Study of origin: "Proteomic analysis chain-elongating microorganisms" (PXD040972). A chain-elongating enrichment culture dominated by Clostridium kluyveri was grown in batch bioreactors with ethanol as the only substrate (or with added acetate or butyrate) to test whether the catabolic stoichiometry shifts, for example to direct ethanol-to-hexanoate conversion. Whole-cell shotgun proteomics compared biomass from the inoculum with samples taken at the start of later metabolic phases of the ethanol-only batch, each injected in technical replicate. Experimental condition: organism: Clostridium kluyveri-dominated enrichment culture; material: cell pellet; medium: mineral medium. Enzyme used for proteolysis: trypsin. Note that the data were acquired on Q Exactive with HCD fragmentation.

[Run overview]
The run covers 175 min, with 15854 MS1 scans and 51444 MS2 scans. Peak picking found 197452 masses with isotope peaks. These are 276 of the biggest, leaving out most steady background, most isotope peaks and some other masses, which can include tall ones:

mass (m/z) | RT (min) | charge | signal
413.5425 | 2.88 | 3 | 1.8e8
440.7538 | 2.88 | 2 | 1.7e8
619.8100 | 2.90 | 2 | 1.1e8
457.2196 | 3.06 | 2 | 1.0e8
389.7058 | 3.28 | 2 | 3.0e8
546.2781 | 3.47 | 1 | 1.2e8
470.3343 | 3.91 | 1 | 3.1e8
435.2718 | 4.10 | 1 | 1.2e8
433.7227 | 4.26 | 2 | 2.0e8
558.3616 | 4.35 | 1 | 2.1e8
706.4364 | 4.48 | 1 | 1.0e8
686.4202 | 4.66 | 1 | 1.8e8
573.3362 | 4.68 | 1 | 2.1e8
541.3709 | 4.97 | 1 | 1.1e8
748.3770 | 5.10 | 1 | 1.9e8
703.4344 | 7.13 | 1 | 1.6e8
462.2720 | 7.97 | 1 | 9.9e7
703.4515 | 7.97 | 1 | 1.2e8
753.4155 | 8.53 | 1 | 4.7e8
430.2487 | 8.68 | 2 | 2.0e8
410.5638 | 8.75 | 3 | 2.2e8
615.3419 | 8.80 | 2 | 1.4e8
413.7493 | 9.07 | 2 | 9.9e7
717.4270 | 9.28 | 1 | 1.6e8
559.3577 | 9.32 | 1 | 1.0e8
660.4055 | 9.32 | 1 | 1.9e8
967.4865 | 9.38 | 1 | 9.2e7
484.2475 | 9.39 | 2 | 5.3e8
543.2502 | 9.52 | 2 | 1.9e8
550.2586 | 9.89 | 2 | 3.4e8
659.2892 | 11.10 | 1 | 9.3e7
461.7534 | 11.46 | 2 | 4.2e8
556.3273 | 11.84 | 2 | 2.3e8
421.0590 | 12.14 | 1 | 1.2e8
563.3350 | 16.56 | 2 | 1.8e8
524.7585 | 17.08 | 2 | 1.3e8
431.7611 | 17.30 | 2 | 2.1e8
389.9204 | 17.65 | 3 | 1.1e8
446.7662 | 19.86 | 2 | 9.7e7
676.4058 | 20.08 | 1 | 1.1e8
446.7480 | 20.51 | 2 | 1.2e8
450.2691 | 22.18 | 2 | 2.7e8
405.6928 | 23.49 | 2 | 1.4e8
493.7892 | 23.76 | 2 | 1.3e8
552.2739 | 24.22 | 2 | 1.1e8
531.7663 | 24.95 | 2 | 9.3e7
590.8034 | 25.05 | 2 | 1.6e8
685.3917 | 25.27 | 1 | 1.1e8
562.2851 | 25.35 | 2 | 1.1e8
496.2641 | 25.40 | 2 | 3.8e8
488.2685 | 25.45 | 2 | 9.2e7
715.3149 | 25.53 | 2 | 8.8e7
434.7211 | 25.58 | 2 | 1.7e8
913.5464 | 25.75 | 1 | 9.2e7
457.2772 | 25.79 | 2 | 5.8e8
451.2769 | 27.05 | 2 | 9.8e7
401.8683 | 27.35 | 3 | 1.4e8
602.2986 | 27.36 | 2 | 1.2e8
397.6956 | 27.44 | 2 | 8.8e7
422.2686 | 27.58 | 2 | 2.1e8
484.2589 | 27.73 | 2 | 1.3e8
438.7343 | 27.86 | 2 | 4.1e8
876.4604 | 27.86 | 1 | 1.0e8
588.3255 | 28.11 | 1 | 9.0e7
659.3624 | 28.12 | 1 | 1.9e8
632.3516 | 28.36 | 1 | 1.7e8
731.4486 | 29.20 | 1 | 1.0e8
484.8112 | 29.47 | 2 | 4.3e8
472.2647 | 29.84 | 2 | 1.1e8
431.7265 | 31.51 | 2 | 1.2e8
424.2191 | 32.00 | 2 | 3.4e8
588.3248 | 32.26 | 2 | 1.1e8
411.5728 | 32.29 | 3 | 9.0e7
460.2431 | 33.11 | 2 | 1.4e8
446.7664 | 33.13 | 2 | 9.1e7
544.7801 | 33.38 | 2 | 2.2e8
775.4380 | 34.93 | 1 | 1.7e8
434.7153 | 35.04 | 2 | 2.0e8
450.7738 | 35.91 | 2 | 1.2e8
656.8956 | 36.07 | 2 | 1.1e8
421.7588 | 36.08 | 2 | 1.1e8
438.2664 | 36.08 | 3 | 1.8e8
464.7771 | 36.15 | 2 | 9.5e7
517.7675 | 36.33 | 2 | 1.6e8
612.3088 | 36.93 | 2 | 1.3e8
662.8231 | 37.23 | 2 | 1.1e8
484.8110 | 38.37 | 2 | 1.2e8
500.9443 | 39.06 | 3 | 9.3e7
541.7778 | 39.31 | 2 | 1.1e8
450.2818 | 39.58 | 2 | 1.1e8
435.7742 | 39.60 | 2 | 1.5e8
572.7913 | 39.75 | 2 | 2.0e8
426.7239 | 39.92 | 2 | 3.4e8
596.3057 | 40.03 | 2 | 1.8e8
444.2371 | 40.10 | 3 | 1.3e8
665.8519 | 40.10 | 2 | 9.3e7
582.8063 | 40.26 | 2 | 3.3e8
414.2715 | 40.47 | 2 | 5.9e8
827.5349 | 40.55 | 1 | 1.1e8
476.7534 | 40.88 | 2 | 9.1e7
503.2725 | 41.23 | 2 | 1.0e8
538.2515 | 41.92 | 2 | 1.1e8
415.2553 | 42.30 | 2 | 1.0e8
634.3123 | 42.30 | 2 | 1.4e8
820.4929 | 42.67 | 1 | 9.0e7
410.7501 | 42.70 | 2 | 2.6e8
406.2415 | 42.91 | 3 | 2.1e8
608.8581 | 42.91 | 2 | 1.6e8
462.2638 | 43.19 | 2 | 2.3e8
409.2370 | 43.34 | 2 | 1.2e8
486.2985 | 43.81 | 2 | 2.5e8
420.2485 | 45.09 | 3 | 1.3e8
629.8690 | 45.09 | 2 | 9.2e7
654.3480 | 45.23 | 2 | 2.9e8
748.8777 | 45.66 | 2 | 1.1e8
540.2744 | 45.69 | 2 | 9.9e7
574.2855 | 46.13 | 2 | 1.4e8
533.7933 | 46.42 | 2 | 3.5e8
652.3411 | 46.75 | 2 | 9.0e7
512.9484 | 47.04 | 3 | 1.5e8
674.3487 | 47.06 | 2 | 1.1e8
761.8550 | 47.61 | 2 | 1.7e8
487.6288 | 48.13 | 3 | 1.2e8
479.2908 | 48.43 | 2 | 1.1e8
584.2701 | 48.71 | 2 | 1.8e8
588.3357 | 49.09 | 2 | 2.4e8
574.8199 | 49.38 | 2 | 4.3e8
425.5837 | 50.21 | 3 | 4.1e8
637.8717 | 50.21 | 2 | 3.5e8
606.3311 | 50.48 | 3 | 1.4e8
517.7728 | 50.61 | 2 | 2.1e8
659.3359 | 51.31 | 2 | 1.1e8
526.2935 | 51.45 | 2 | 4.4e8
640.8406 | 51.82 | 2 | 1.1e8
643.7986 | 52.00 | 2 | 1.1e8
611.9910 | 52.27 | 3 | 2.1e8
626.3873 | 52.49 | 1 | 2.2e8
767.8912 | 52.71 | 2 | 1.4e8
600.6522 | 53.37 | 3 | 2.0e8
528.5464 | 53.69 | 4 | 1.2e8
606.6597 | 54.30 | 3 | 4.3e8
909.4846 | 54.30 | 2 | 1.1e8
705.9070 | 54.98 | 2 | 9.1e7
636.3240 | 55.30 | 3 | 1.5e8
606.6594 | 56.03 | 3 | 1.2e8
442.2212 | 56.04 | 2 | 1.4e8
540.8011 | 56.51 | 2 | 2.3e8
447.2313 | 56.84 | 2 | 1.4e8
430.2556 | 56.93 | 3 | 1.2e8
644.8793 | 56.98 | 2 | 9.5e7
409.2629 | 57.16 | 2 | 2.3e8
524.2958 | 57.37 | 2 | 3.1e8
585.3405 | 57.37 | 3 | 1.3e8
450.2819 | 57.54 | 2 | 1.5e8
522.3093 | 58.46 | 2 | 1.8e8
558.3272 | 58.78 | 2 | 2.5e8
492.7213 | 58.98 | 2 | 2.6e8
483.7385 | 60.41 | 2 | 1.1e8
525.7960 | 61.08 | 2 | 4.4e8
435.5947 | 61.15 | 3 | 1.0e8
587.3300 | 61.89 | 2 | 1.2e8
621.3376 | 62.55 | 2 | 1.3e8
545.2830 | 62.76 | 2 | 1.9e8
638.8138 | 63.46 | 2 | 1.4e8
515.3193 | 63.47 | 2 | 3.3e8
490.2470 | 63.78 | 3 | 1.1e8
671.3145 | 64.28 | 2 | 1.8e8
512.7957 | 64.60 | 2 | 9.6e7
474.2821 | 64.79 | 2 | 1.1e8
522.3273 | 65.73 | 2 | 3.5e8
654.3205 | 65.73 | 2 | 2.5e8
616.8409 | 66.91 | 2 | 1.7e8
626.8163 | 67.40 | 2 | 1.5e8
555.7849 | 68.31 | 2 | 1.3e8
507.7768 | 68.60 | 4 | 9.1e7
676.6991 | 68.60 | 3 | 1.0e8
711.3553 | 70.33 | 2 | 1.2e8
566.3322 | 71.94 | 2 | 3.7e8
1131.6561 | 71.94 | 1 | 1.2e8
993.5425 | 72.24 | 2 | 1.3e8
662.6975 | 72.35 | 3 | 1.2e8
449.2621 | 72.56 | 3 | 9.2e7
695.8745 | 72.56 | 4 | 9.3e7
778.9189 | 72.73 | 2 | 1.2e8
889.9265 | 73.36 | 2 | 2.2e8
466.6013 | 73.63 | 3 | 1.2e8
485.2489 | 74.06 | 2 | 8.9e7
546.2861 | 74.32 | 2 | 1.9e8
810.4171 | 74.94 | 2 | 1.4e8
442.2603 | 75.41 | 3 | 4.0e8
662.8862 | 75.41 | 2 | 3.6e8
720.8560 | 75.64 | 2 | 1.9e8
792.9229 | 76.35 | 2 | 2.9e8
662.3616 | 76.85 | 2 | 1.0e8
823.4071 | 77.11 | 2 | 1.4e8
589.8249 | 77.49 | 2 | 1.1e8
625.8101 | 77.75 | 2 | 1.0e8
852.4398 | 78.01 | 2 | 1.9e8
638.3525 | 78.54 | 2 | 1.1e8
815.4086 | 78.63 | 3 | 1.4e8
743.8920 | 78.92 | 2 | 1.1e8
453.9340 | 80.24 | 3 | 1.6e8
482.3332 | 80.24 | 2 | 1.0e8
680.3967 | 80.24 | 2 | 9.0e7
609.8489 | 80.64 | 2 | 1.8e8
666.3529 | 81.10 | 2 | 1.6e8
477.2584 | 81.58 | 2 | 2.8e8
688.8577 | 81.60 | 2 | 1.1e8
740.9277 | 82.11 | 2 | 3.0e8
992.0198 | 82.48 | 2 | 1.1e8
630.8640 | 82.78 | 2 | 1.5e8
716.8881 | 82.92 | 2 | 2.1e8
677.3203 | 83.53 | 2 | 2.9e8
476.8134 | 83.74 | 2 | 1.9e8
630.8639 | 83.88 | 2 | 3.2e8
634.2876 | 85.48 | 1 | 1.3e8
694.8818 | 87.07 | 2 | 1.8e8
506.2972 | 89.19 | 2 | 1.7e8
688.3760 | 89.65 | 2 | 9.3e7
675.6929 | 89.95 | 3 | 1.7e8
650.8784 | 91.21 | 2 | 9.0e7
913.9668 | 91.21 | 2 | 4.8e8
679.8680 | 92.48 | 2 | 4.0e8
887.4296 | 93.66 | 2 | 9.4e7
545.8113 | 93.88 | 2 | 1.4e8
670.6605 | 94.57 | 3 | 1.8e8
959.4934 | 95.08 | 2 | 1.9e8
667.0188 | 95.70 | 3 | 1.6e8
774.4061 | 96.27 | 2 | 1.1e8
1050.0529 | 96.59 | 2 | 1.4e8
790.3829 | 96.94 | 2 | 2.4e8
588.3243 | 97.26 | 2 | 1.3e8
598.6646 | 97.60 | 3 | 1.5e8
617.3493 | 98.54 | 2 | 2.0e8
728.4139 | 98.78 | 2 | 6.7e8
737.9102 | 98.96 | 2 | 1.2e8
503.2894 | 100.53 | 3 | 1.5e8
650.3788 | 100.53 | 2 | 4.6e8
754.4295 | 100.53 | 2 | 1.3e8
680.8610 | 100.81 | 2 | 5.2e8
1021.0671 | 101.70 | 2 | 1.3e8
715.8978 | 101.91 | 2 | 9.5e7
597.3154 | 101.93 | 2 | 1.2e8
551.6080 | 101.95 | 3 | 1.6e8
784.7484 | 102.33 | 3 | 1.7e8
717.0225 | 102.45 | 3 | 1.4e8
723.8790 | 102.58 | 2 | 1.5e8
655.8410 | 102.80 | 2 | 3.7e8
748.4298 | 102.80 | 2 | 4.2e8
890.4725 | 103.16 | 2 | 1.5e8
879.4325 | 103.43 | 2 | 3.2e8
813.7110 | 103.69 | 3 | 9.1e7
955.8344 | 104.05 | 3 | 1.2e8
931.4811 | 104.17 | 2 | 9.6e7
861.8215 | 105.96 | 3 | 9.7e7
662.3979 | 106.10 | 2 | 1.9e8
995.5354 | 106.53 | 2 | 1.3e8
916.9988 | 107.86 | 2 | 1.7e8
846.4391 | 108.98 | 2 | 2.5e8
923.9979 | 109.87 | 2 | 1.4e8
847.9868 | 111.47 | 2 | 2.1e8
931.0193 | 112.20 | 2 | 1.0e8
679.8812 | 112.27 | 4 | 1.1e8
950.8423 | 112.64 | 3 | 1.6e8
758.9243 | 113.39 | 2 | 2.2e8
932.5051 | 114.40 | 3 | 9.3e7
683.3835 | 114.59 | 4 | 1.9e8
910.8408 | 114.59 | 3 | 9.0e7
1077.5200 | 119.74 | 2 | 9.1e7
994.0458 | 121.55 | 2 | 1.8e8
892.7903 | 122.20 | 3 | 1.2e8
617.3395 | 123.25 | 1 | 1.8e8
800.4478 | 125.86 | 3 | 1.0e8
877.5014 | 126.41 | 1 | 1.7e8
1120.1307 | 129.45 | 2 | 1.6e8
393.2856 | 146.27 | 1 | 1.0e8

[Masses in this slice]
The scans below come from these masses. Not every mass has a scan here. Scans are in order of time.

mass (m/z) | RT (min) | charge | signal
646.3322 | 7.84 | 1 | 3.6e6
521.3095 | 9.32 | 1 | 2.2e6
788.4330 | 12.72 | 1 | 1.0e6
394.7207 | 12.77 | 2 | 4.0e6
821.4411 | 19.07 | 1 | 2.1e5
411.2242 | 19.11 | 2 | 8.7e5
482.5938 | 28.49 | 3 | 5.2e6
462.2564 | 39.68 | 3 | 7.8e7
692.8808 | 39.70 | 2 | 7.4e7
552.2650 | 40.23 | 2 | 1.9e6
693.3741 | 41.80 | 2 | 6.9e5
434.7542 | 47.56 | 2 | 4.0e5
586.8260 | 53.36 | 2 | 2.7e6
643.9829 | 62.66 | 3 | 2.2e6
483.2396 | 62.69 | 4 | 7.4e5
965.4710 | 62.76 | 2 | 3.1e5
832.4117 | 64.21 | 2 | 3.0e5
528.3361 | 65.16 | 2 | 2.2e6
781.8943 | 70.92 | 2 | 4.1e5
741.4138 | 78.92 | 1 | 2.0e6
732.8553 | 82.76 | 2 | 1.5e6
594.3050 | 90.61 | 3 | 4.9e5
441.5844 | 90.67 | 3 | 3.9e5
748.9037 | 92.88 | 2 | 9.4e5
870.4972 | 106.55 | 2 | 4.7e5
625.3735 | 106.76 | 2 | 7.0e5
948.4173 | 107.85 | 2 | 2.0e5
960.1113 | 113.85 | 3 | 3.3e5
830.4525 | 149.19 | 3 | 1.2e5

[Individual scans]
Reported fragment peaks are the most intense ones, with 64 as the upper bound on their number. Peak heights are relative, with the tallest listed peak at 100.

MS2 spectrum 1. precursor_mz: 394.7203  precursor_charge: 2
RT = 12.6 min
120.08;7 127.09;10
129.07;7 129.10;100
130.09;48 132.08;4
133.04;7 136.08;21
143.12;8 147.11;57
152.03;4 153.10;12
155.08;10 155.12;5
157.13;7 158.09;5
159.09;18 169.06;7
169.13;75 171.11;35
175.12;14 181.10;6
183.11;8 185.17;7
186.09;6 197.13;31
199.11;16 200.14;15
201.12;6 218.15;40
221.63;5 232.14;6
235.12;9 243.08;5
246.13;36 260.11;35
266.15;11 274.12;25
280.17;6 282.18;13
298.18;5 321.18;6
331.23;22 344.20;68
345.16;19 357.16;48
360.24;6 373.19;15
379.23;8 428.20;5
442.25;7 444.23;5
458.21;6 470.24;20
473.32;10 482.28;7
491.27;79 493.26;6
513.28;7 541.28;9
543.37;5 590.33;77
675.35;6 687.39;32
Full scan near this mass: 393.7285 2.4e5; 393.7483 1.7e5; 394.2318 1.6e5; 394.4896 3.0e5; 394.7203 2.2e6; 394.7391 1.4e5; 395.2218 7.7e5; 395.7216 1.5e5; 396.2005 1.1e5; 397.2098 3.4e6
ID: TPVC(cam)IAK
ID confidence: 99%
Other possibilities: none in contention
Fragment annotation:
| m/z | ion |
|---|---|
| 129.10 | y1-H2O |
| 130.09 | y1-NH3 |
| 133.04 | imm(C(cam)) |
| 147.11 | y1 |
| 169.13 | int(PV-CO) |
| 171.11 | a2 |
| 181.10 | b2-H2O |
| 197.13 | int(PV) |
| 199.11 | b2 |
| 200.14 | y2-H2O |
| 201.12 | y2-NH3 |
| 218.15 | y2 |
| 246.13 | int(C(cam)I-CO) |
| 260.11 | int(VC(cam)) |
| 274.12 | int(C(cam)I) |
| 280.17 | b3-H2O |
| 298.18 | b3 |
| 331.23 | y3 |
| 344.20 | y6^2 |
| 345.16 | int(C(cam)IA) |
| 357.16 | int(PVC(cam)) |
| 373.19 | int(VC(cam)I) |
| 444.23 | int(VC(cam)IA) |
| 458.21 | b4 |
| 470.24 | int(PVC(cam)I) |
| 491.27 | y4 |
| 541.28 | int(PVC(cam)IA) |
| 590.33 | y5 |
| 687.39 | y6 |

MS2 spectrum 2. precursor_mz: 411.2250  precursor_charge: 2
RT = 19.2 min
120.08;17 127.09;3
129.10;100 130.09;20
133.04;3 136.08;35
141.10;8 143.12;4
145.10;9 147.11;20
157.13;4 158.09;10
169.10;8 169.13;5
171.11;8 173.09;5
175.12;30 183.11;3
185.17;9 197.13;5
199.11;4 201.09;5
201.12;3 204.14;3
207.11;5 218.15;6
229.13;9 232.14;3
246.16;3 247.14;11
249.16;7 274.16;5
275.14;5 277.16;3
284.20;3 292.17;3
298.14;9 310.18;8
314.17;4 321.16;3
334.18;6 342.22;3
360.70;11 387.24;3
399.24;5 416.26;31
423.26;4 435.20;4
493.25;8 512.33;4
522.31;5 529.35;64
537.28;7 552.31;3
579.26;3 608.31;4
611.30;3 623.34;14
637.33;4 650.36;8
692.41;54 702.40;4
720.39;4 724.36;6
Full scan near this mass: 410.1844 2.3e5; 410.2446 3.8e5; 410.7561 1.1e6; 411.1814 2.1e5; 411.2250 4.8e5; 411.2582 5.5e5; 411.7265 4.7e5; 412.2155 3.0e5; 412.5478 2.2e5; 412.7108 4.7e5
ID: TPAEIYK
ID confidence: 99%
Other possibilities: none in contention
Fragment annotation:
| m/z | ion |
|---|---|
| 129.10 | y1-H2O |
| 130.09 | y1-NH3 |
| 136.08 | imm(Y) |
| 147.11 | y1 |
| 171.11 | a2 |
| 199.11 | b2 |
| 292.17 | y2-H2O |
| 298.14 | int(PAE) |
| 310.18 | y2 |
| 314.17 | int(AEI) |
| 360.70 | y6^2 |
| 423.26 | y3 |
| 552.31 | y4 |
| 623.34 | y5 |
| 702.40 | y6-H2O |
| 720.39 | y6 |

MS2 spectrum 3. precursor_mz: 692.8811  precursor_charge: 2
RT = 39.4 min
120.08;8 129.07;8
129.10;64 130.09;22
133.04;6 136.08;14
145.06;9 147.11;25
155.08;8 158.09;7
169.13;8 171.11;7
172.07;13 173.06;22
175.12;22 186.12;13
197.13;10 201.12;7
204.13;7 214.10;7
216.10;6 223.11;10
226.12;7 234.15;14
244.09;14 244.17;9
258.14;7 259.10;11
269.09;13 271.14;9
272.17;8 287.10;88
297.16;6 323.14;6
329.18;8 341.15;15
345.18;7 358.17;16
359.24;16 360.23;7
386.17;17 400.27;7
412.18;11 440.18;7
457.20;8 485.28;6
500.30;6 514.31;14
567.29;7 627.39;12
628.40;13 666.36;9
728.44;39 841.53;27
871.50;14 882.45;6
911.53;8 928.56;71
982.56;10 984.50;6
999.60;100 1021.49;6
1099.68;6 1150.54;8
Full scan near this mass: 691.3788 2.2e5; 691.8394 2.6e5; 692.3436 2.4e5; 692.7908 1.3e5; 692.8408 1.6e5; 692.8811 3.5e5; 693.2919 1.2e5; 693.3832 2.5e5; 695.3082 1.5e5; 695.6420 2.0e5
ID: DGNVASITLNRPK
ID confidence: 99%
Other possibilities: none in contention
Fragment annotation:
| m/z | ion |
|---|---|
| 129.10 | y1-H2O |
| 130.09 | y1-NH3 |
| 145.06 | a2 |
| 147.11 | y1 |
| 171.11 | int(VA) |
| 172.07 | int(GN) |
| 173.06 | b2 |
| 201.12 | int(SI) |
| 244.17 | y2 |
| 258.14 | int(VAS) |
| 259.10 | a3 |
| 269.09 | b3-H2O |
| 271.14 | int(GNV) |
| 287.10 | b3 |
| 329.18 | int(TLN) |
| 358.17 | a4 |
| 386.17 | b4 |
| 400.27 | y3 |
| 440.18 | b5-NH3 |
| 457.20 | b5 |
| 500.30 | y9^2 |
| 514.31 | y4 |
| 627.39 | y5 |
| 728.44 | y6 |
| 841.53 | y7 |
| 911.53 | y8-NH3 |
| 928.56 | y8 |
| 982.56 | y9-NH3 |
| 999.60 | y9 |

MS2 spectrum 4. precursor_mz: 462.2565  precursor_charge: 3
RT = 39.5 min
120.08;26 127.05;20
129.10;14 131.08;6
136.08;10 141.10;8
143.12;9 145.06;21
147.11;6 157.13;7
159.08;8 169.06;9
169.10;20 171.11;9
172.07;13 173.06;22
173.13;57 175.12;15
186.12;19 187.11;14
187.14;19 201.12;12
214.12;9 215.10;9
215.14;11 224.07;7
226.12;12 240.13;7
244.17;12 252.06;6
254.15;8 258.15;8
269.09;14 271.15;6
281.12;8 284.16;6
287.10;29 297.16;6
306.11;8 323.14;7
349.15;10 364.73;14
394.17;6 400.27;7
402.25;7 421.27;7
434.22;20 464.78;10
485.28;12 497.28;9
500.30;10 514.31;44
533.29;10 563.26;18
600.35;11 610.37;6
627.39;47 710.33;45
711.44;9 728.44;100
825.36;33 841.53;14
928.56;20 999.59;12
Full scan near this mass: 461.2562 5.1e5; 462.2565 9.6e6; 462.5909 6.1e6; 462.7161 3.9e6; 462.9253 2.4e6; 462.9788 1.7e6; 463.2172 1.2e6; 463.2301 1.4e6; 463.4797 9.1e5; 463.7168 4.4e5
The same neutral mass as scan 3, in a different charge state and at about the same time. The peaks in common include scan 3's y3, y4, y5, y6, y7, y8, y9 and y9^2.
ID: DGNVASITLNRPK
ID confidence: 99%
Other possibilities: none in contention
Fragment annotation:
| m/z | ion |
|---|---|
| 129.10 | y1-H2O |
| 131.08 | int(AS-CO) |
| 143.12 | int(VA-CO) |
| 145.06 | a2 |
| 147.11 | y1 |
| 159.08 | int(AS) |
| 171.11 | int(VA) |
| 172.07 | int(GN) |
| 173.06 | b2 |
| 173.13 | int(SI-CO) |
| 186.12 | int(NV-CO) |
| 187.14 | int(IT-CO) |
| 201.12 | int(SI) |
| 214.12 | int(NV) |
| 215.14 | int(IT) |
| 240.13 | int(VAS-H2O) |
| 244.17 | y2 |
| 258.15 | int(VAS) |
| 269.09 | b3-H2O |
| 271.15 | int(NR) |
| 287.10 | b3 |
| 364.73 | y6^2 |
| 400.27 | y3 |
| 421.27 | y7^2 |
| 464.78 | y8^2 |
| 485.28 | int(TLNR) |
| 497.28 | y4-NH3 |
| 500.30 | y9^2 |
| 514.31 | y4 |
| 610.37 | y5-NH3 |
| 627.39 | y5 |
| 728.44 | y6 |
| 841.53 | y7 |
| 928.56 | y8 |
| 999.59 | y9 |

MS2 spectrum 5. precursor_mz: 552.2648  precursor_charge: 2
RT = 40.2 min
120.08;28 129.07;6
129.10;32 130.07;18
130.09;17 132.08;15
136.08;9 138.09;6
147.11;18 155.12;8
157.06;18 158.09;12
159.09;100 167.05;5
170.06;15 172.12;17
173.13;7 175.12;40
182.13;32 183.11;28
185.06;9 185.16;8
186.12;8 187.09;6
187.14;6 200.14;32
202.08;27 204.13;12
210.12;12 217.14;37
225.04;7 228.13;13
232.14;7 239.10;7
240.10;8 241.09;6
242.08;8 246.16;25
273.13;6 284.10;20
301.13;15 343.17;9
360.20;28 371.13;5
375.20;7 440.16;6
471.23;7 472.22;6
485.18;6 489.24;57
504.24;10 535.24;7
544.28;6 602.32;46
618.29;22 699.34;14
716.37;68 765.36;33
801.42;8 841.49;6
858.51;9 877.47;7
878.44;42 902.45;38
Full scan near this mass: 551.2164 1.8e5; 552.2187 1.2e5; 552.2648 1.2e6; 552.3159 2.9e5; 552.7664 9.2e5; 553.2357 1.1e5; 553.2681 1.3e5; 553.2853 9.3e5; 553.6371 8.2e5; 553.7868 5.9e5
ID: SNWNIENAR
ID confidence: 99%
Other possibilities: none in contention
Fragment annotation:
| m/z | ion |
|---|---|
| 158.09 | y1-NH3 |
| 159.09 | imm(W) |
| 175.12 | y1 |
| 185.06 | b2-NH3 |
| 200.14 | int(NI-CO) |
| 202.08 | b2 |
| 228.13 | int(NI) |
| 246.16 | y2 |
| 273.13 | int(NW-CO) |
| 301.13 | int(NW) |
| 343.17 | y3-NH3 |
| 360.20 | y3 |
| 371.13 | b3-NH3 |
| 471.23 | y4-H2O |
| 485.18 | b4-NH3 |
| 489.24 | y4 |
| 602.32 | y5 |
| 699.34 | y6-NH3 |
| 716.37 | y6 |
| 902.45 | y7 |

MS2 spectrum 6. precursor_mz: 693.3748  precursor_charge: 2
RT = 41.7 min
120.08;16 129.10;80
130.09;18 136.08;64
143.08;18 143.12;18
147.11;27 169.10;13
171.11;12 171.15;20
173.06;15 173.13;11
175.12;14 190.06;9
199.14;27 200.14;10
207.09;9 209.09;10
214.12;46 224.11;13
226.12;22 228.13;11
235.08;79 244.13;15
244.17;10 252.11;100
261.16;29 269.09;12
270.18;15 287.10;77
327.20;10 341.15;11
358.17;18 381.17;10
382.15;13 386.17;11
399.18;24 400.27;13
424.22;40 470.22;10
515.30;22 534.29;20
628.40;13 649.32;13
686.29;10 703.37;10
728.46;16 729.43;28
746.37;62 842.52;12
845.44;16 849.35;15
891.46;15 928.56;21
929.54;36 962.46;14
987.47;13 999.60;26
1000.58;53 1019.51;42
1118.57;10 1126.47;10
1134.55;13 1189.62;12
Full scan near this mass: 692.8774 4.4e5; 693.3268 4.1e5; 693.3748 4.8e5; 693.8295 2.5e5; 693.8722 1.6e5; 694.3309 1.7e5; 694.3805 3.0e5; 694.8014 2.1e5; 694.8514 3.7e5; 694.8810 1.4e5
Compared with scan 4, this peptide measures about 0.99 Da heavier. Recurring here: that scan's b2, b3, y1, y2 and y3. Shifted by that mass: that scan's y4 to 515.30, y6 to 729.43, y7 to 842.52, y8 to 929.54, y9 to 1000.58.
ID: DGNVASITLN(deam)RPK
ID confidence: 99%
Other possibilities: none in contention
Fragment annotation:
| m/z | ion |
|---|---|
| 129.10 | y1-H2O |
| 130.09 | y1-NH3 |
| 147.11 | y1 |
| 173.06 | b2 |
| 244.17 | y2 |
| 269.09 | b3-H2O |
| 287.10 | b3 |
| 358.17 | a4 |
| 386.17 | b4 |
| 400.27 | y3 |
| 515.30 | y4 |
| 729.43 | y6 |
| 842.52 | y7 |
| 929.54 | y8 |
| 1000.58 | y9 |

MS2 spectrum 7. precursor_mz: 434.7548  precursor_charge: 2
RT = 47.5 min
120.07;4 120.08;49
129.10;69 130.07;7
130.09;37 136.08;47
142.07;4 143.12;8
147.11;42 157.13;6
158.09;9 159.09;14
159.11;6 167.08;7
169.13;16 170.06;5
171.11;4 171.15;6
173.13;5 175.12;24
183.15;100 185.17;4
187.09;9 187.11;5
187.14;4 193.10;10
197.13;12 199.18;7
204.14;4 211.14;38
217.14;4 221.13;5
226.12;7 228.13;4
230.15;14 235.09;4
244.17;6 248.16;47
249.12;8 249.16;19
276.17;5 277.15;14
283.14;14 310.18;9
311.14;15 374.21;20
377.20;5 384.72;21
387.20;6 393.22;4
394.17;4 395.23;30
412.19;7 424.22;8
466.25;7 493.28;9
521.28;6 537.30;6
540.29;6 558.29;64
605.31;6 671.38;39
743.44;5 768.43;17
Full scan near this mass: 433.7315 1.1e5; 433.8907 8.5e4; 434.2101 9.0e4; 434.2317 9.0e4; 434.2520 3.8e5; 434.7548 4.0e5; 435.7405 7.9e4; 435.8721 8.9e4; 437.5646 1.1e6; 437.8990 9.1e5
ID: VPIYFTK with an M+1 precursor
ID confidence: 99%
Other possibilities: none in contention
Fragment annotation:
| m/z | ion |
|---|---|
| 120.08 | imm(F) |
| 129.10 | y1-H2O |
| 130.09 | y1-NH3 |
| 136.08 | imm(Y) |
| 147.11 | y1 |
| 169.13 | a2 |
| 183.15 | int(PI-CO) |
| 197.13 | b2 |
| 211.14 | int(PI) |
| 221.13 | int(FT-CO) |
| 230.15 | y2-H2O |
| 248.16 | y2 |
| 249.12 | int(FT) |
| 249.16 | int(IY-CO) |
| 277.15 | int(IY) |
| 283.14 | int(YF-CO) |
| 311.14 | int(YF) |
| 374.21 | int(PIY) |
| 384.72 | y6^2 |
| 394.17 | int(YFT-H2O) |
| 395.23 | y3 |
| 412.19 | int(YFT) |
| 424.22 | int(IYF) |
| 521.28 | int(PIYF) |
| 540.29 | y4-H2O |
| 558.29 | y4 |
| 671.38 | y5 |
| 768.43 | y6 |

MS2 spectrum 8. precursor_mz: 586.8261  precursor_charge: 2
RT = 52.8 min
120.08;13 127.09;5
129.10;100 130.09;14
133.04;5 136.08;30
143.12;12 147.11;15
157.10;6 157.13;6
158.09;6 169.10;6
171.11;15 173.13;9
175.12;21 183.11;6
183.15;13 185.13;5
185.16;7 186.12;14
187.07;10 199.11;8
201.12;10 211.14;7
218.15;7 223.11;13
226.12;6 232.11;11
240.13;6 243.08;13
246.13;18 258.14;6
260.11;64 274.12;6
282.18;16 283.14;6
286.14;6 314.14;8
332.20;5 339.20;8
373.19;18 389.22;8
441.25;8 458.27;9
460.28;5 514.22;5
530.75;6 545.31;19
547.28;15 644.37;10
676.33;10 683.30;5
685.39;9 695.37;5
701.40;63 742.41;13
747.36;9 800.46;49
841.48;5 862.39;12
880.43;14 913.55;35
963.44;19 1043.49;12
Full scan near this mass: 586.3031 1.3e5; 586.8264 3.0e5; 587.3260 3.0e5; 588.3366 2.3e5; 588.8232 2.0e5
ID: VC(cam)IVGVSPSVR
ID confidence: 99%
Other possibilities: none in contention
Fragment annotation:
| m/z | ion |
|---|---|
| 133.04 | imm(C(cam)) |
| 158.09 | y1-NH3 |
| 175.12 | y1 |
| 232.11 | a2 |
| 260.11 | b2 |
| 373.19 | b3 |
| 441.25 | y4-NH3 |
| 458.27 | y4 |
| 545.31 | y5 |
| 644.37 | y6 |
| 701.40 | y7 |
| 800.46 | y8 |
| 913.55 | y9 |

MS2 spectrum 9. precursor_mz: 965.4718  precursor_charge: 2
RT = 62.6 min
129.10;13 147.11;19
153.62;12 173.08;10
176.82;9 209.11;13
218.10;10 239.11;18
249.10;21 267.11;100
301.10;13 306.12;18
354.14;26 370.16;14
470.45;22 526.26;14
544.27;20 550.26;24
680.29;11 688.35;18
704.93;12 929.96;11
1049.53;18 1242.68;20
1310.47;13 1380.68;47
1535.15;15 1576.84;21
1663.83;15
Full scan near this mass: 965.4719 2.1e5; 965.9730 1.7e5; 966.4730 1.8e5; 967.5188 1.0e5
ID: HESPVPYADFVTTTTHK
ID confidence: 90%
Other possibilities: none in contention
Fragment annotation:
| m/z | ion |
|---|---|
| 129.10 | y1-H2O |
| 147.11 | y1 |
| 239.11 | a2 |
| 249.10 | b2-H2O |
| 267.11 | b2 |
| 354.14 | b3 |
| 550.26 | b5 |
| 1049.53 | y9 |
| 1380.68 | y12 |
| 1663.83 | y15 |

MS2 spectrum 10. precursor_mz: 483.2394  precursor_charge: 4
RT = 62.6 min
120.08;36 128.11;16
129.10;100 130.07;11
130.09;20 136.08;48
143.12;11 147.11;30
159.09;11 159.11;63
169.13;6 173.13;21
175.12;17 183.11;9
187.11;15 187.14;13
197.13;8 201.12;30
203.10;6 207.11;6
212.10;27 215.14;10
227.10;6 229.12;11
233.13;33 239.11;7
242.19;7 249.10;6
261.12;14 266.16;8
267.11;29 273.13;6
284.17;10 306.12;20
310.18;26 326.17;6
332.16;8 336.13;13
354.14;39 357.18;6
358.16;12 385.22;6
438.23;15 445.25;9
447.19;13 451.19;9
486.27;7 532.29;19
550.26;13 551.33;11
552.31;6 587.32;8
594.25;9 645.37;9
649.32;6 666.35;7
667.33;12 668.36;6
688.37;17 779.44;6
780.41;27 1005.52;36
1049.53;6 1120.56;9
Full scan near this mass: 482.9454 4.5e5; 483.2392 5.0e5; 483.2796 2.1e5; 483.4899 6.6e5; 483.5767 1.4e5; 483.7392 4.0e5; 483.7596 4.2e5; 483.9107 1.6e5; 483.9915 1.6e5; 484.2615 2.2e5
Same neutral mass as scan 9, at another charge and at about the same time. Recurring here: scan 9's b2, b3, b5, y1 and y9.
ID: HESPVPYADFVTTTTHK
ID confidence: 99%
Other possibilities: none in contention
Fragment annotation:
| m/z | ion |
|---|---|
| 120.08 | imm(F) |
| 129.10 | y1-H2O |
| 130.09 | y1-NH3 |
| 136.08 | imm(Y) |
| 147.11 | y1 |
| 239.11 | a2 |
| 249.10 | b2-H2O |
| 266.16 | y2-H2O |
| 267.11 | b2 |
| 284.17 | y2 |
| 332.16 | int(PYA) |
| 336.13 | b3-H2O |
| 354.14 | b3 |
| 385.22 | y3 |
| 447.19 | int(PYAD) |
| 451.19 | b4 |
| 486.27 | y4 |
| 550.26 | b5 |
| 587.32 | y5 |
| 594.25 | int(PYADF) |
| 688.37 | y6 |
| 1049.53 | y9 |
| 1120.56 | y10 |

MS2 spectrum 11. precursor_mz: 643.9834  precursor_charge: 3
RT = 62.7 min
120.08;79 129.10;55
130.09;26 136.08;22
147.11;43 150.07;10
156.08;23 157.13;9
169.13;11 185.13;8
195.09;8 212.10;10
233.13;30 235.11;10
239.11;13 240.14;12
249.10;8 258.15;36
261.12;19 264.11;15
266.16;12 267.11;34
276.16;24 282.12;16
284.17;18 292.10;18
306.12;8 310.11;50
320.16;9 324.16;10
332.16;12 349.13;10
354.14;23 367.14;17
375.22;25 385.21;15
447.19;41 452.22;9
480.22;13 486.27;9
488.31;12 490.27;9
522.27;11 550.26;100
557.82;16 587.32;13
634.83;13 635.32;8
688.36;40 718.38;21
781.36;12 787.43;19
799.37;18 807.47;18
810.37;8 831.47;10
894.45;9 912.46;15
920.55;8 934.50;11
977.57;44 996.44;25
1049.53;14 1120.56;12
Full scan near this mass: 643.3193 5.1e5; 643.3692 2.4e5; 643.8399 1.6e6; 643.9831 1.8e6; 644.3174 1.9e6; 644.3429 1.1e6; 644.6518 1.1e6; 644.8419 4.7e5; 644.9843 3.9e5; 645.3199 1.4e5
The same neutral mass as scan 10, at another charge and at about the same time. Recurring here: scan 10's b5, y1, y2, y4, y5, y6, y9 and y10.
ID: HESPVPYADFVTTTTHK
ID confidence: 99%
Other possibilities: none in contention
Fragment annotation:
| m/z | ion |
|---|---|
| 120.08 | imm(F) |
| 129.10 | y1-H2O |
| 130.09 | y1-NH3 |
| 136.08 | imm(Y) |
| 147.11 | y1 |
| 233.13 | int(PY-CO) |
| 235.11 | int(YA) |
| 239.11 | a2 |
| 249.10 | b2-H2O |
| 261.12 | int(PY) |
| 266.16 | y2-H2O |
| 267.11 | b2 |
| 284.17 | y2 |
| 324.16 | b6^2 |
| 332.16 | int(PYA) |
| 354.14 | b3 |
| 447.19 | int(PYAD) |
| 486.27 | y4 |
| 522.27 | a5 |
| 550.26 | b5 |
| 587.32 | y5 |
| 688.36 | y6 |
| 787.43 | y7 |
| 810.37 | b7 |
| 934.50 | y8 |
| 996.44 | b9 |
| 1049.53 | y9 |
| 1120.56 | y10 |

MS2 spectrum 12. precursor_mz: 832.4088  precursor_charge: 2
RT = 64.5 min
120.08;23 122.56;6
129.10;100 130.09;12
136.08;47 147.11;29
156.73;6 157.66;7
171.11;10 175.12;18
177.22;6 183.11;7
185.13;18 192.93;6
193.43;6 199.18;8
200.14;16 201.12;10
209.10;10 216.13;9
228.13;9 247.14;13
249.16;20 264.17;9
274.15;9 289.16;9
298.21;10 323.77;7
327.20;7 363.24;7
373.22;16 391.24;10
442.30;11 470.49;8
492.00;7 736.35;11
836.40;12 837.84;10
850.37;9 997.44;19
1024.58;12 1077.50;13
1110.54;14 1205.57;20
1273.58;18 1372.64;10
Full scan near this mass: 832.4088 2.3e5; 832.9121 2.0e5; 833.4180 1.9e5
ID: KYVYLFNEGNASMK
ID confidence: 90%
Other possibilities: none in contention
Fragment annotation:
| m/z | ion |
|---|---|
| 120.08 | imm(F) |
| 129.10 | y1-H2O |
| 130.09 | y1-NH3 |
| 136.08 | imm(Y) |
| 147.11 | y1 |
| 264.17 | a2 |
| 274.15 | b2-H2O |
| 363.24 | a3 |
| 373.22 | b3-H2O |
| 391.24 | b3 |
| 850.37 | y8 |
| 997.44 | y9 |
| 1110.54 | y10 |
| 1273.58 | y11 |
| 1372.64 | y12 |

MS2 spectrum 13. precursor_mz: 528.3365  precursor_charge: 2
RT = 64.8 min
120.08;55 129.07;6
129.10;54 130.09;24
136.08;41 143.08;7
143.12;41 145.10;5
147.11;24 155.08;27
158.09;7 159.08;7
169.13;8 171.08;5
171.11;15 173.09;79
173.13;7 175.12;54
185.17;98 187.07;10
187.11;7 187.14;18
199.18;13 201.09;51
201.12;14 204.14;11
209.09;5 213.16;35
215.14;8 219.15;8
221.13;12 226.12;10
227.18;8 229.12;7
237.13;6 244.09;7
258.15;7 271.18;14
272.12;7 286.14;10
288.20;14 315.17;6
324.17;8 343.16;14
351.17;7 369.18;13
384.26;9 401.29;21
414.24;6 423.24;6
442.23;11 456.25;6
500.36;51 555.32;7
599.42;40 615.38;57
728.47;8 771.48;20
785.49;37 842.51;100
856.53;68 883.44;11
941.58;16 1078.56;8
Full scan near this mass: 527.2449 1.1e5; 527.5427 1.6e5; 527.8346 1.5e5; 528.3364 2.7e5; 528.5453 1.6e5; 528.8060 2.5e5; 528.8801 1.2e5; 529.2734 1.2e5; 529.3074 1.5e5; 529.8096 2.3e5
ID: IVAGDVVIIR with an M+1 precursor
ID confidence: 99%
Other possibilities: none in contention
Fragment annotation:
| m/z | ion |
|---|---|
| 158.09 | y1-NH3 |
| 175.12 | y1 |
| 185.17 | a2 |
| 213.16 | b2 |
| 244.09 | int(AGD) |
| 271.18 | y2-NH3 |
| 272.12 | int(GDV) |
| 288.20 | y2 |
| 343.16 | int(VAGD) |
| 384.26 | y3-NH3 |
| 401.29 | y3 |
| 456.25 | b5 |
| 500.36 | y4 |
| 555.32 | b6 |
| 599.42 | y5 |
| 771.48 | y7 |
| 842.51 | y8 |
| 941.58 | y9 |

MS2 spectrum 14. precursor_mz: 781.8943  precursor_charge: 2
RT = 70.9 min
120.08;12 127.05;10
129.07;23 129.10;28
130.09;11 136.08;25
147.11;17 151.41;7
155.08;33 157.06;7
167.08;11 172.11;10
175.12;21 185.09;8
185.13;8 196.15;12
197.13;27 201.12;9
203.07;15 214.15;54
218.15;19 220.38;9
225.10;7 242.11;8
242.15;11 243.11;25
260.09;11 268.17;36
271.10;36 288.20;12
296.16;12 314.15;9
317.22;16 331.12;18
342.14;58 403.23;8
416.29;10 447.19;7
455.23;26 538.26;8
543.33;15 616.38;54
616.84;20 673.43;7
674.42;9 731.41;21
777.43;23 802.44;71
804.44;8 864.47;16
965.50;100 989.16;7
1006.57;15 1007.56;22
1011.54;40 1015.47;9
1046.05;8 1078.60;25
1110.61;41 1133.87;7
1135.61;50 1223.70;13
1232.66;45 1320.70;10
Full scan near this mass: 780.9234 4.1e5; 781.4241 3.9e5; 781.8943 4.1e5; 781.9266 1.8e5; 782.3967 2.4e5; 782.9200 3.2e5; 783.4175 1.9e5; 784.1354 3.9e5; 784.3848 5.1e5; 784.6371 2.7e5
ID: AGDSPGLYADSGAIIR
ID confidence: 99%
Other possibilities: none in contention
Fragment annotation:
| m/z | ion |
|---|---|
| 129.07 | b2 |
| 136.08 | imm(Y) |
| 175.12 | y1 |
| 242.11 | int(SPG) |
| 242.15 | int(GAI) |
| 260.09 | int(GDS) |
| 268.17 | int(PGL) |
| 288.20 | y2 |
| 331.12 | b4 |
| 616.38 | y6 |
| 616.84 | y12^2 |
| 731.41 | y7 |
| 802.44 | y8 |
| 965.50 | y9 |
| 1078.60 | y10 |
| 1135.61 | y11 |
| 1232.66 | y12 |

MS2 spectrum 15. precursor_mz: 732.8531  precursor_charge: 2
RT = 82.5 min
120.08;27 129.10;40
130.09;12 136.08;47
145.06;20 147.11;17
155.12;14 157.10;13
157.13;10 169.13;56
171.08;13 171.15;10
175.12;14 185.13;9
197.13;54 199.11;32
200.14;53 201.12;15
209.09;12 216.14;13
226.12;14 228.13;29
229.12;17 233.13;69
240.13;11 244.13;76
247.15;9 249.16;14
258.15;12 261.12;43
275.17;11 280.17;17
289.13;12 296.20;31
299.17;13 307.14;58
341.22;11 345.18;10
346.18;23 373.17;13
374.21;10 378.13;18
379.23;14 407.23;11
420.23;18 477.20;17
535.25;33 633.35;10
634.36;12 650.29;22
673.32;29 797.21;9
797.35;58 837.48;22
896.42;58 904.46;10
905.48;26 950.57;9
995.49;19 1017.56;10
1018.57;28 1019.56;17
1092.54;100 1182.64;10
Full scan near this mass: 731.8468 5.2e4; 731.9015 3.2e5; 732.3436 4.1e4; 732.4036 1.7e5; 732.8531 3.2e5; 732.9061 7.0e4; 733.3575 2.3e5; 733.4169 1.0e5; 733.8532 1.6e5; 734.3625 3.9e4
ID: SGVEPVVFDDIC(cam)K
ID confidence: 99%
Other possibilities: none in contention
Fragment annotation:
| m/z | ion |
|---|---|
| 120.08 | imm(F) |
| 129.10 | y1-H2O |
| 130.09 | y1-NH3 |
| 145.06 | b2 |
| 147.11 | y1 |
| 216.14 | a3 |
| 226.12 | b3-H2O |
| 244.13 | b3 |
| 289.13 | y2-H2O |
| 296.20 | int(PVV) |
| 307.14 | y2 |
| 373.17 | b4 |
| 378.13 | int(FDD) |
| 420.23 | y3 |
| 477.20 | int(VFDD) |
| 535.25 | y4 |
| 650.29 | y5 |
| 673.32 | int(PVVFDD) |
| 797.35 | y6 |
| 896.42 | y7 |
| 995.49 | y8 |
| 1092.54 | y9 |

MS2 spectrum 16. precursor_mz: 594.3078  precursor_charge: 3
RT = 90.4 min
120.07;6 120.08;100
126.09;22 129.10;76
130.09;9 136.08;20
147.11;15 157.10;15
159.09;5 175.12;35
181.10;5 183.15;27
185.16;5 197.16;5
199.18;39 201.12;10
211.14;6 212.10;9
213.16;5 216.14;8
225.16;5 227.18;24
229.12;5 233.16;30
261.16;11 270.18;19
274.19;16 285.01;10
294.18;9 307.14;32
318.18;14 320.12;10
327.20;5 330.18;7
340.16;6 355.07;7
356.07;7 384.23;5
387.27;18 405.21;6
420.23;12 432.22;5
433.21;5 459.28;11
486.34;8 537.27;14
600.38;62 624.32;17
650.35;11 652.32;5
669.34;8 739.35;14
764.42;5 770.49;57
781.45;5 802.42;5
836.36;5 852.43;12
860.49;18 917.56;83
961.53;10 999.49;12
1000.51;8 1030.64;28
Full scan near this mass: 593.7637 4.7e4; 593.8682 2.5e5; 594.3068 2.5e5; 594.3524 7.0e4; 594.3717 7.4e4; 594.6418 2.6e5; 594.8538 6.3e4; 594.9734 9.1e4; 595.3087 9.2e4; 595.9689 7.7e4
ID: SKNPNQIFLDGFIC(cam)K
ID confidence: 99%
Other possibilities: none in contention
Fragment annotation:
| m/z | ion |
|---|---|
| 120.08 | imm(F) |
| 129.10 | y1-H2O |
| 130.09 | y1-NH3 |
| 147.11 | y1 |
| 216.14 | b2 |
| 307.14 | y2 |
| 318.18 | int(GFI) |
| 320.12 | int(DGF) |
| 330.18 | b3 |
| 340.16 | int(PNQ) |
| 420.23 | y3 |
| 433.21 | int(FLDG) |
| 624.32 | y5 |
| 669.34 | b6 |
| 739.35 | y6 |
| 764.42 | b7-H2O |
| 852.43 | y7 |
| 999.49 | y8 |

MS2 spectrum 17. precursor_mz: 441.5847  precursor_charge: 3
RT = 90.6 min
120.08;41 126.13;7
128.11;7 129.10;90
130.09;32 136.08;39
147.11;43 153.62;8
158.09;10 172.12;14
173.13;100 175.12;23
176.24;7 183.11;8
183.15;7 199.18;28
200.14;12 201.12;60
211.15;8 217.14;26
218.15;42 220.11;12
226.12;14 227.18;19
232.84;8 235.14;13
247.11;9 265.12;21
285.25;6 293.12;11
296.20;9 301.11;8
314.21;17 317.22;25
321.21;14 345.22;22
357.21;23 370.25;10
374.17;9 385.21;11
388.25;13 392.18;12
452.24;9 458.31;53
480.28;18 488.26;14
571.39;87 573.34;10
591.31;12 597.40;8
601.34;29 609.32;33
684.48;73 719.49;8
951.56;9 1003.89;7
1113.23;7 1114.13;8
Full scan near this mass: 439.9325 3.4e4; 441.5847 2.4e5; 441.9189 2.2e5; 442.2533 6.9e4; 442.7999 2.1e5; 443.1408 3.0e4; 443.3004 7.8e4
ID: MLKDLIEYVAK
ID confidence: 99%
Other possibilities: none in contention
Fragment annotation:
| m/z | ion |
|---|---|
| 129.10 | y1-H2O |
| 130.09 | y1-NH3 |
| 136.08 | imm(Y) |
| 147.11 | y1 |
| 200.14 | y2-H2O |
| 201.12 | y2-NH3 |
| 217.14 | a2 |
| 218.15 | y2 |
| 317.22 | y3 |
| 357.21 | int(LKD) |
| 374.17 | int(EYV-H2O) |
| 392.18 | int(EYV) |
| 480.28 | y4 |
| 488.26 | b4 |
| 573.34 | a5 |
| 591.31 | y5-H2O |
| 601.34 | b5 |
| 609.32 | y5 |

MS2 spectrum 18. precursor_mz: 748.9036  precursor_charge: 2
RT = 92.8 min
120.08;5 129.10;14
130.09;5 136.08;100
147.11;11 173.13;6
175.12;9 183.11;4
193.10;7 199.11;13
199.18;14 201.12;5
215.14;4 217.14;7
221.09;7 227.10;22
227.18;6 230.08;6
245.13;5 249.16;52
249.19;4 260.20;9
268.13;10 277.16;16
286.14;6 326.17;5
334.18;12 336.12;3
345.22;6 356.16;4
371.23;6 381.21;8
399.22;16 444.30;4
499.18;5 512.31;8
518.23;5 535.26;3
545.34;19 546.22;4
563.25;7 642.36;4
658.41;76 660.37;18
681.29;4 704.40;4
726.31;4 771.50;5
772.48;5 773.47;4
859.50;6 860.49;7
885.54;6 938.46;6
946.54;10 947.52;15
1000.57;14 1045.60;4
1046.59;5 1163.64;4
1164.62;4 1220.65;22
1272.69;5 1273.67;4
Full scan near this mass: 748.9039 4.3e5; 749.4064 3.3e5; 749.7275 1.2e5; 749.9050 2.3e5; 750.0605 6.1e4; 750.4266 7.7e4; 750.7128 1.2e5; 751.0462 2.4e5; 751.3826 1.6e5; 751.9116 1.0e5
ID: IYGYDNIPSTIIK
ID confidence: 99%
Other possibilities: none in contention
Fragment annotation:
| m/z | ion |
|---|---|
| 129.10 | y1-H2O |
| 130.09 | y1-NH3 |
| 136.08 | imm(Y) |
| 147.11 | y1 |
| 193.10 | int(YG-CO) |
| 199.18 | int(II-CO) |
| 215.14 | int(TI) |
| 221.09 | int(YG) |
| 227.18 | int(II) |
| 230.08 | int(DN) |
| 249.16 | a2 |
| 260.20 | y2 |
| 268.13 | int(PST-H2O) |
| 277.16 | b2 |
| 286.14 | int(PST) |
| 334.18 | b3 |
| 336.12 | int(GYD) |
| 399.22 | int(IPST) |
| 499.18 | int(YGYD) |
| 512.31 | int(PSTII) |
| 658.41 | y6 |
| 726.31 | b6 |
| 771.50 | y7 |
| 885.54 | y8 |
| 1000.57 | y9 |
| 1163.64 | y10 |
| 1220.65 | y11 |

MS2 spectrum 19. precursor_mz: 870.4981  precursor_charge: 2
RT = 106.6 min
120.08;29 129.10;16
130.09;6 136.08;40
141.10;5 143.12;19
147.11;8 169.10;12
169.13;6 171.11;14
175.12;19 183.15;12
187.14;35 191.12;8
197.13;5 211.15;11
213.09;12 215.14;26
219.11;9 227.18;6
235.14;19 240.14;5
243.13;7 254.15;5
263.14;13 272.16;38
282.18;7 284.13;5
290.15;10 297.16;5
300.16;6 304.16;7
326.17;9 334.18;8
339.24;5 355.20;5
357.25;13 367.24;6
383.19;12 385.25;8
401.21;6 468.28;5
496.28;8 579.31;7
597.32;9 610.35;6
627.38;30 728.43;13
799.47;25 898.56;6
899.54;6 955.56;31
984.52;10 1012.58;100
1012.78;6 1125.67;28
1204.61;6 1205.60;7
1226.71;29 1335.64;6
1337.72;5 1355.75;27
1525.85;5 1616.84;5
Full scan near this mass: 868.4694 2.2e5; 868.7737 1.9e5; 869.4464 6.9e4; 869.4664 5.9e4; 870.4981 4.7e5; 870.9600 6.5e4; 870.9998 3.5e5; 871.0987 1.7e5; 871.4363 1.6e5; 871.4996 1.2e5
ID: TLGIETLGGVATPLIER
ID confidence: 99%
Other possibilities: none in contention
Fragment annotation:
| m/z | ion |
|---|---|
| 143.12 | int(LG-CO) |
| 171.11 | int(LG) |
| 175.12 | y1 |
| 183.15 | int(PL-CO) |
| 187.14 | a2 |
| 197.13 | b2-H2O |
| 211.15 | int(PL) |
| 215.14 | b2 |
| 227.18 | int(LI) |
| 243.13 | int(IE) |
| 254.15 | b3-H2O |
| 272.16 | b3 |
| 300.16 | int(GIE) |
| 304.16 | y2 |
| 357.25 | a4 |
| 367.24 | b4-H2O |
| 385.25 | b4 |
| 401.21 | int(GIET) |
| 496.28 | b5-H2O |
| 597.32 | b6-H2O |
| 610.35 | y5-NH3 |
| 627.38 | y5 |
| 728.43 | b7 |
| 799.47 | y7 |
| 955.56 | y9 |
| 1012.58 | b11 |
| 1125.67 | y11 |
| 1226.71 | y12 |
| 1355.75 | y13 |
| 1525.85 | y15 |

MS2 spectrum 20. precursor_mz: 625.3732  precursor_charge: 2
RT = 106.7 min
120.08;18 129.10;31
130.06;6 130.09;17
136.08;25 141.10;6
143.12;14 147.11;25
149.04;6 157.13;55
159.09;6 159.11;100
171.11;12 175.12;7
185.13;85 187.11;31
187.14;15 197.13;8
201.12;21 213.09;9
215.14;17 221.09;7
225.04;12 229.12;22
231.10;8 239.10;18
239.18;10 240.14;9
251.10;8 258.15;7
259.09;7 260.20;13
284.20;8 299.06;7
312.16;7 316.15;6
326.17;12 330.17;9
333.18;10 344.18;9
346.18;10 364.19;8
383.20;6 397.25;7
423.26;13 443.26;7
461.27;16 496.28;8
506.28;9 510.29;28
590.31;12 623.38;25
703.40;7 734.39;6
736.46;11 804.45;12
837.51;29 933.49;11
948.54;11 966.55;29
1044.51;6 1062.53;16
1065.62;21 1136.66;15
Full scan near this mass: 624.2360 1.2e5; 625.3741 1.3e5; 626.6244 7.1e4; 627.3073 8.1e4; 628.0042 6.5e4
ID: IAVETIISYIK
ID confidence: 99%
Other possibilities: none in contention
Fragment annotation:
| m/z | ion |
|---|---|
| 129.10 | y1-H2O |
| 130.09 | y1-NH3 |
| 136.08 | imm(Y) |
| 143.12 | int(AV-CO) |
| 147.11 | y1 |
| 157.13 | a2 |
| 171.11 | int(AV) |
| 185.13 | b2 |
| 187.14 | int(TI-CO) |
| 197.13 | int(TI-H2O) |
| 201.12 | int(IS) |
| 213.09 | int(ET-H2O) |
| 215.14 | int(TI) |
| 229.12 | int(VE) |
| 231.10 | int(ET) |
| 251.10 | int(SY) |
| 260.20 | y2 |
| 284.20 | b3 |
| 312.16 | int(VET-H2O) |
| 326.17 | int(ETI-H2O) |
| 330.17 | int(VET) |
| 344.18 | int(ETI) |
| 346.18 | int(ISY-H2O) |
| 364.19 | int(ISY) |
| 423.26 | y3 |
| 496.28 | b5-H2O |
| 510.29 | y4 |
| 623.38 | y5 |
| 736.46 | y6 |
| 837.51 | y7 |
| 948.54 | y8-H2O |
| 966.55 | y8 |
| 1065.62 | y9 |
| 1136.66 | y10 |

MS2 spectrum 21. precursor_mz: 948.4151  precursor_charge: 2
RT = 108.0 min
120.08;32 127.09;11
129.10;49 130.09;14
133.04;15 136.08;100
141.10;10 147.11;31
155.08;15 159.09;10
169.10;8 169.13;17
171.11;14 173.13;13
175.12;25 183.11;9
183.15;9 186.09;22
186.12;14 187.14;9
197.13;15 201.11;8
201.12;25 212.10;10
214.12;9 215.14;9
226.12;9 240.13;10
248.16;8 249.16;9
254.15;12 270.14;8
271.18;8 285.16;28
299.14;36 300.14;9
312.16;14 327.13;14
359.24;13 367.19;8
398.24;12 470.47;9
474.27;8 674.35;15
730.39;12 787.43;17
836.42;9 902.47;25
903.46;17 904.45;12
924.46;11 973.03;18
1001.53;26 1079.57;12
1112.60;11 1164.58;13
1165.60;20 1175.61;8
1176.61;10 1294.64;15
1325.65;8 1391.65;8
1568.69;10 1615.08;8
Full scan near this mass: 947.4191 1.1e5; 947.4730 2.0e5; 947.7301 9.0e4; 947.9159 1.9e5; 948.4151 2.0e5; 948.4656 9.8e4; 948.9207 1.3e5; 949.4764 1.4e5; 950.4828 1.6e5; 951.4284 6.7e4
ID: YYGGC(cam)EYVDIAEDLAR with an M+2 precursor
ID confidence: 90%
Other possibilities: none in contention
Fragment annotation:
| m/z | ion |
|---|---|
| 133.04 | imm(C(cam)) |
| 136.08 | imm(Y) |
| 175.12 | y1 |
| 299.14 | a2 |
| 327.13 | b2 |
| 359.24 | y3 |
| 474.27 | y4 |
| 674.35 | y6 |
| 787.43 | y7 |
| 902.47 | y8 |
| 1001.53 | y9 |
| 1164.58 | y10 |

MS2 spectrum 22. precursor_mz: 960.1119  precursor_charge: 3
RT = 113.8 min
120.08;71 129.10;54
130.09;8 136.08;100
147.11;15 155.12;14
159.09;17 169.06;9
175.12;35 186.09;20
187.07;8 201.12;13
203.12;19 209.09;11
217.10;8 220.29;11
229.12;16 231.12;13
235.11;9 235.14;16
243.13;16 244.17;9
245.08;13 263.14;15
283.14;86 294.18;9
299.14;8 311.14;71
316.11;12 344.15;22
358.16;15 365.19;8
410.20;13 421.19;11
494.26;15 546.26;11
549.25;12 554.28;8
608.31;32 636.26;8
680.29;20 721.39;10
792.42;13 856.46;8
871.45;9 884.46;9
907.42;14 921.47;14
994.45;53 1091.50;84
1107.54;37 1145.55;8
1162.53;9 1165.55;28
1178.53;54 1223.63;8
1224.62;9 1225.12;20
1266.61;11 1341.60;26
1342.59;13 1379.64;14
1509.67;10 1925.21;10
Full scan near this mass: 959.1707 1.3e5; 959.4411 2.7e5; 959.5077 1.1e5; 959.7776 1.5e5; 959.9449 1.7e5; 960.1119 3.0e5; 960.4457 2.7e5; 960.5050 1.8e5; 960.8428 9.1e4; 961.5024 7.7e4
ID: VMYKEDIDIIEDAYSPSNLMQMDR with an M+2 precursor
ID confidence: 90%
Other possibilities: none in contention
Fragment annotation:
| m/z | ion |
|---|---|
| 136.08 | imm(Y) |
| 175.12 | y1 |
| 203.12 | a2 |
| 231.12 | b2 |
| 299.14 | int(PSN) |
| 316.11 | int(EDA) |
| 344.15 | int(DID) |
| 358.16 | int(EDI) |
| 421.19 | y3 |
| 546.26 | y9^2 |
| 549.25 | y4 |
| 554.28 | b9^2 |
| 680.29 | y5 |
| 907.42 | y7 |
| 994.45 | b8 |
| 1091.50 | y9 |
| 1107.54 | b9 |
| 1178.53 | y10 |
| 1341.60 | y11 |
| 1342.59 | b23-H2O^2 |
| 1509.67 | y13-H2O |

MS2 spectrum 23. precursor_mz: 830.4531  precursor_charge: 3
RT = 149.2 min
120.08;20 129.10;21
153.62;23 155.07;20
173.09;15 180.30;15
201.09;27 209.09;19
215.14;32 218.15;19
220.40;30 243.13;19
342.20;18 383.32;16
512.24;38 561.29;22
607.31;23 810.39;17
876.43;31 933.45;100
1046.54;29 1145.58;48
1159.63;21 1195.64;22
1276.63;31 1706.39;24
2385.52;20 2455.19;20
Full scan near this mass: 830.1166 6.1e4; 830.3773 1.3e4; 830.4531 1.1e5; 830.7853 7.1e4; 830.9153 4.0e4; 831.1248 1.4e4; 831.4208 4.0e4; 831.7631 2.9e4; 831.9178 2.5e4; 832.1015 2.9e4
ID: no confident match

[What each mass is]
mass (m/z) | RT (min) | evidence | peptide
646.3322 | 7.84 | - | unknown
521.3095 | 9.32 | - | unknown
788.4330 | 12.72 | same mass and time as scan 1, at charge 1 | TPVC(cam)IAK
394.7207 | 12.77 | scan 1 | TPVC(cam)IAK
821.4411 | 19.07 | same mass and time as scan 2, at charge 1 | TPAEIYK
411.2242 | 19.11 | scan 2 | TPAEIYK
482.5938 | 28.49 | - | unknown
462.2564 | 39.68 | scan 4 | DGNVASITLNRPK
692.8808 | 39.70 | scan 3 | DGNVASITLNRPK
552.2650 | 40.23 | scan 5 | SNWNIENAR
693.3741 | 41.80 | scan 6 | DGNVASITLN(deam)RPK
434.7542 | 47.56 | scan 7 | VPIYFTK with an M+1 precursor
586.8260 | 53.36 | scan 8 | VC(cam)IVGVSPSVR
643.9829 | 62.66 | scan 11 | HESPVPYADFVTTTTHK
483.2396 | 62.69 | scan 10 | HESPVPYADFVTTTTHK
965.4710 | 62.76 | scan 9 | HESPVPYADFVTTTTHK
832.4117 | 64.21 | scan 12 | KYVYLFNEGNASMK
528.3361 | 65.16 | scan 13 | IVAGDVVIIR with an M+1 precursor
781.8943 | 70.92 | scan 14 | AGDSPGLYADSGAIIR
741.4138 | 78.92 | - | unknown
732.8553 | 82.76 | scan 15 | SGVEPVVFDDIC(cam)K
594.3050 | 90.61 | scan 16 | SKNPNQIFLDGFIC(cam)K
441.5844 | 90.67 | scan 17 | MLKDLIEYVAK
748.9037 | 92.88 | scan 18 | IYGYDNIPSTIIK
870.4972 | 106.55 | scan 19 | TLGIETLGGVATPLIER
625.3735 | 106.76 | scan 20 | IAVETIISYIK
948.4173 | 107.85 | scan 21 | YYGGC(cam)EYVDIAEDLAR with an M+2 precursor
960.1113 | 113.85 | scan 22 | VMYKEDIDIIEDAYSPSNLMQMDR with an M+2 precursor
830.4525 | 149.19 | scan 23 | unknown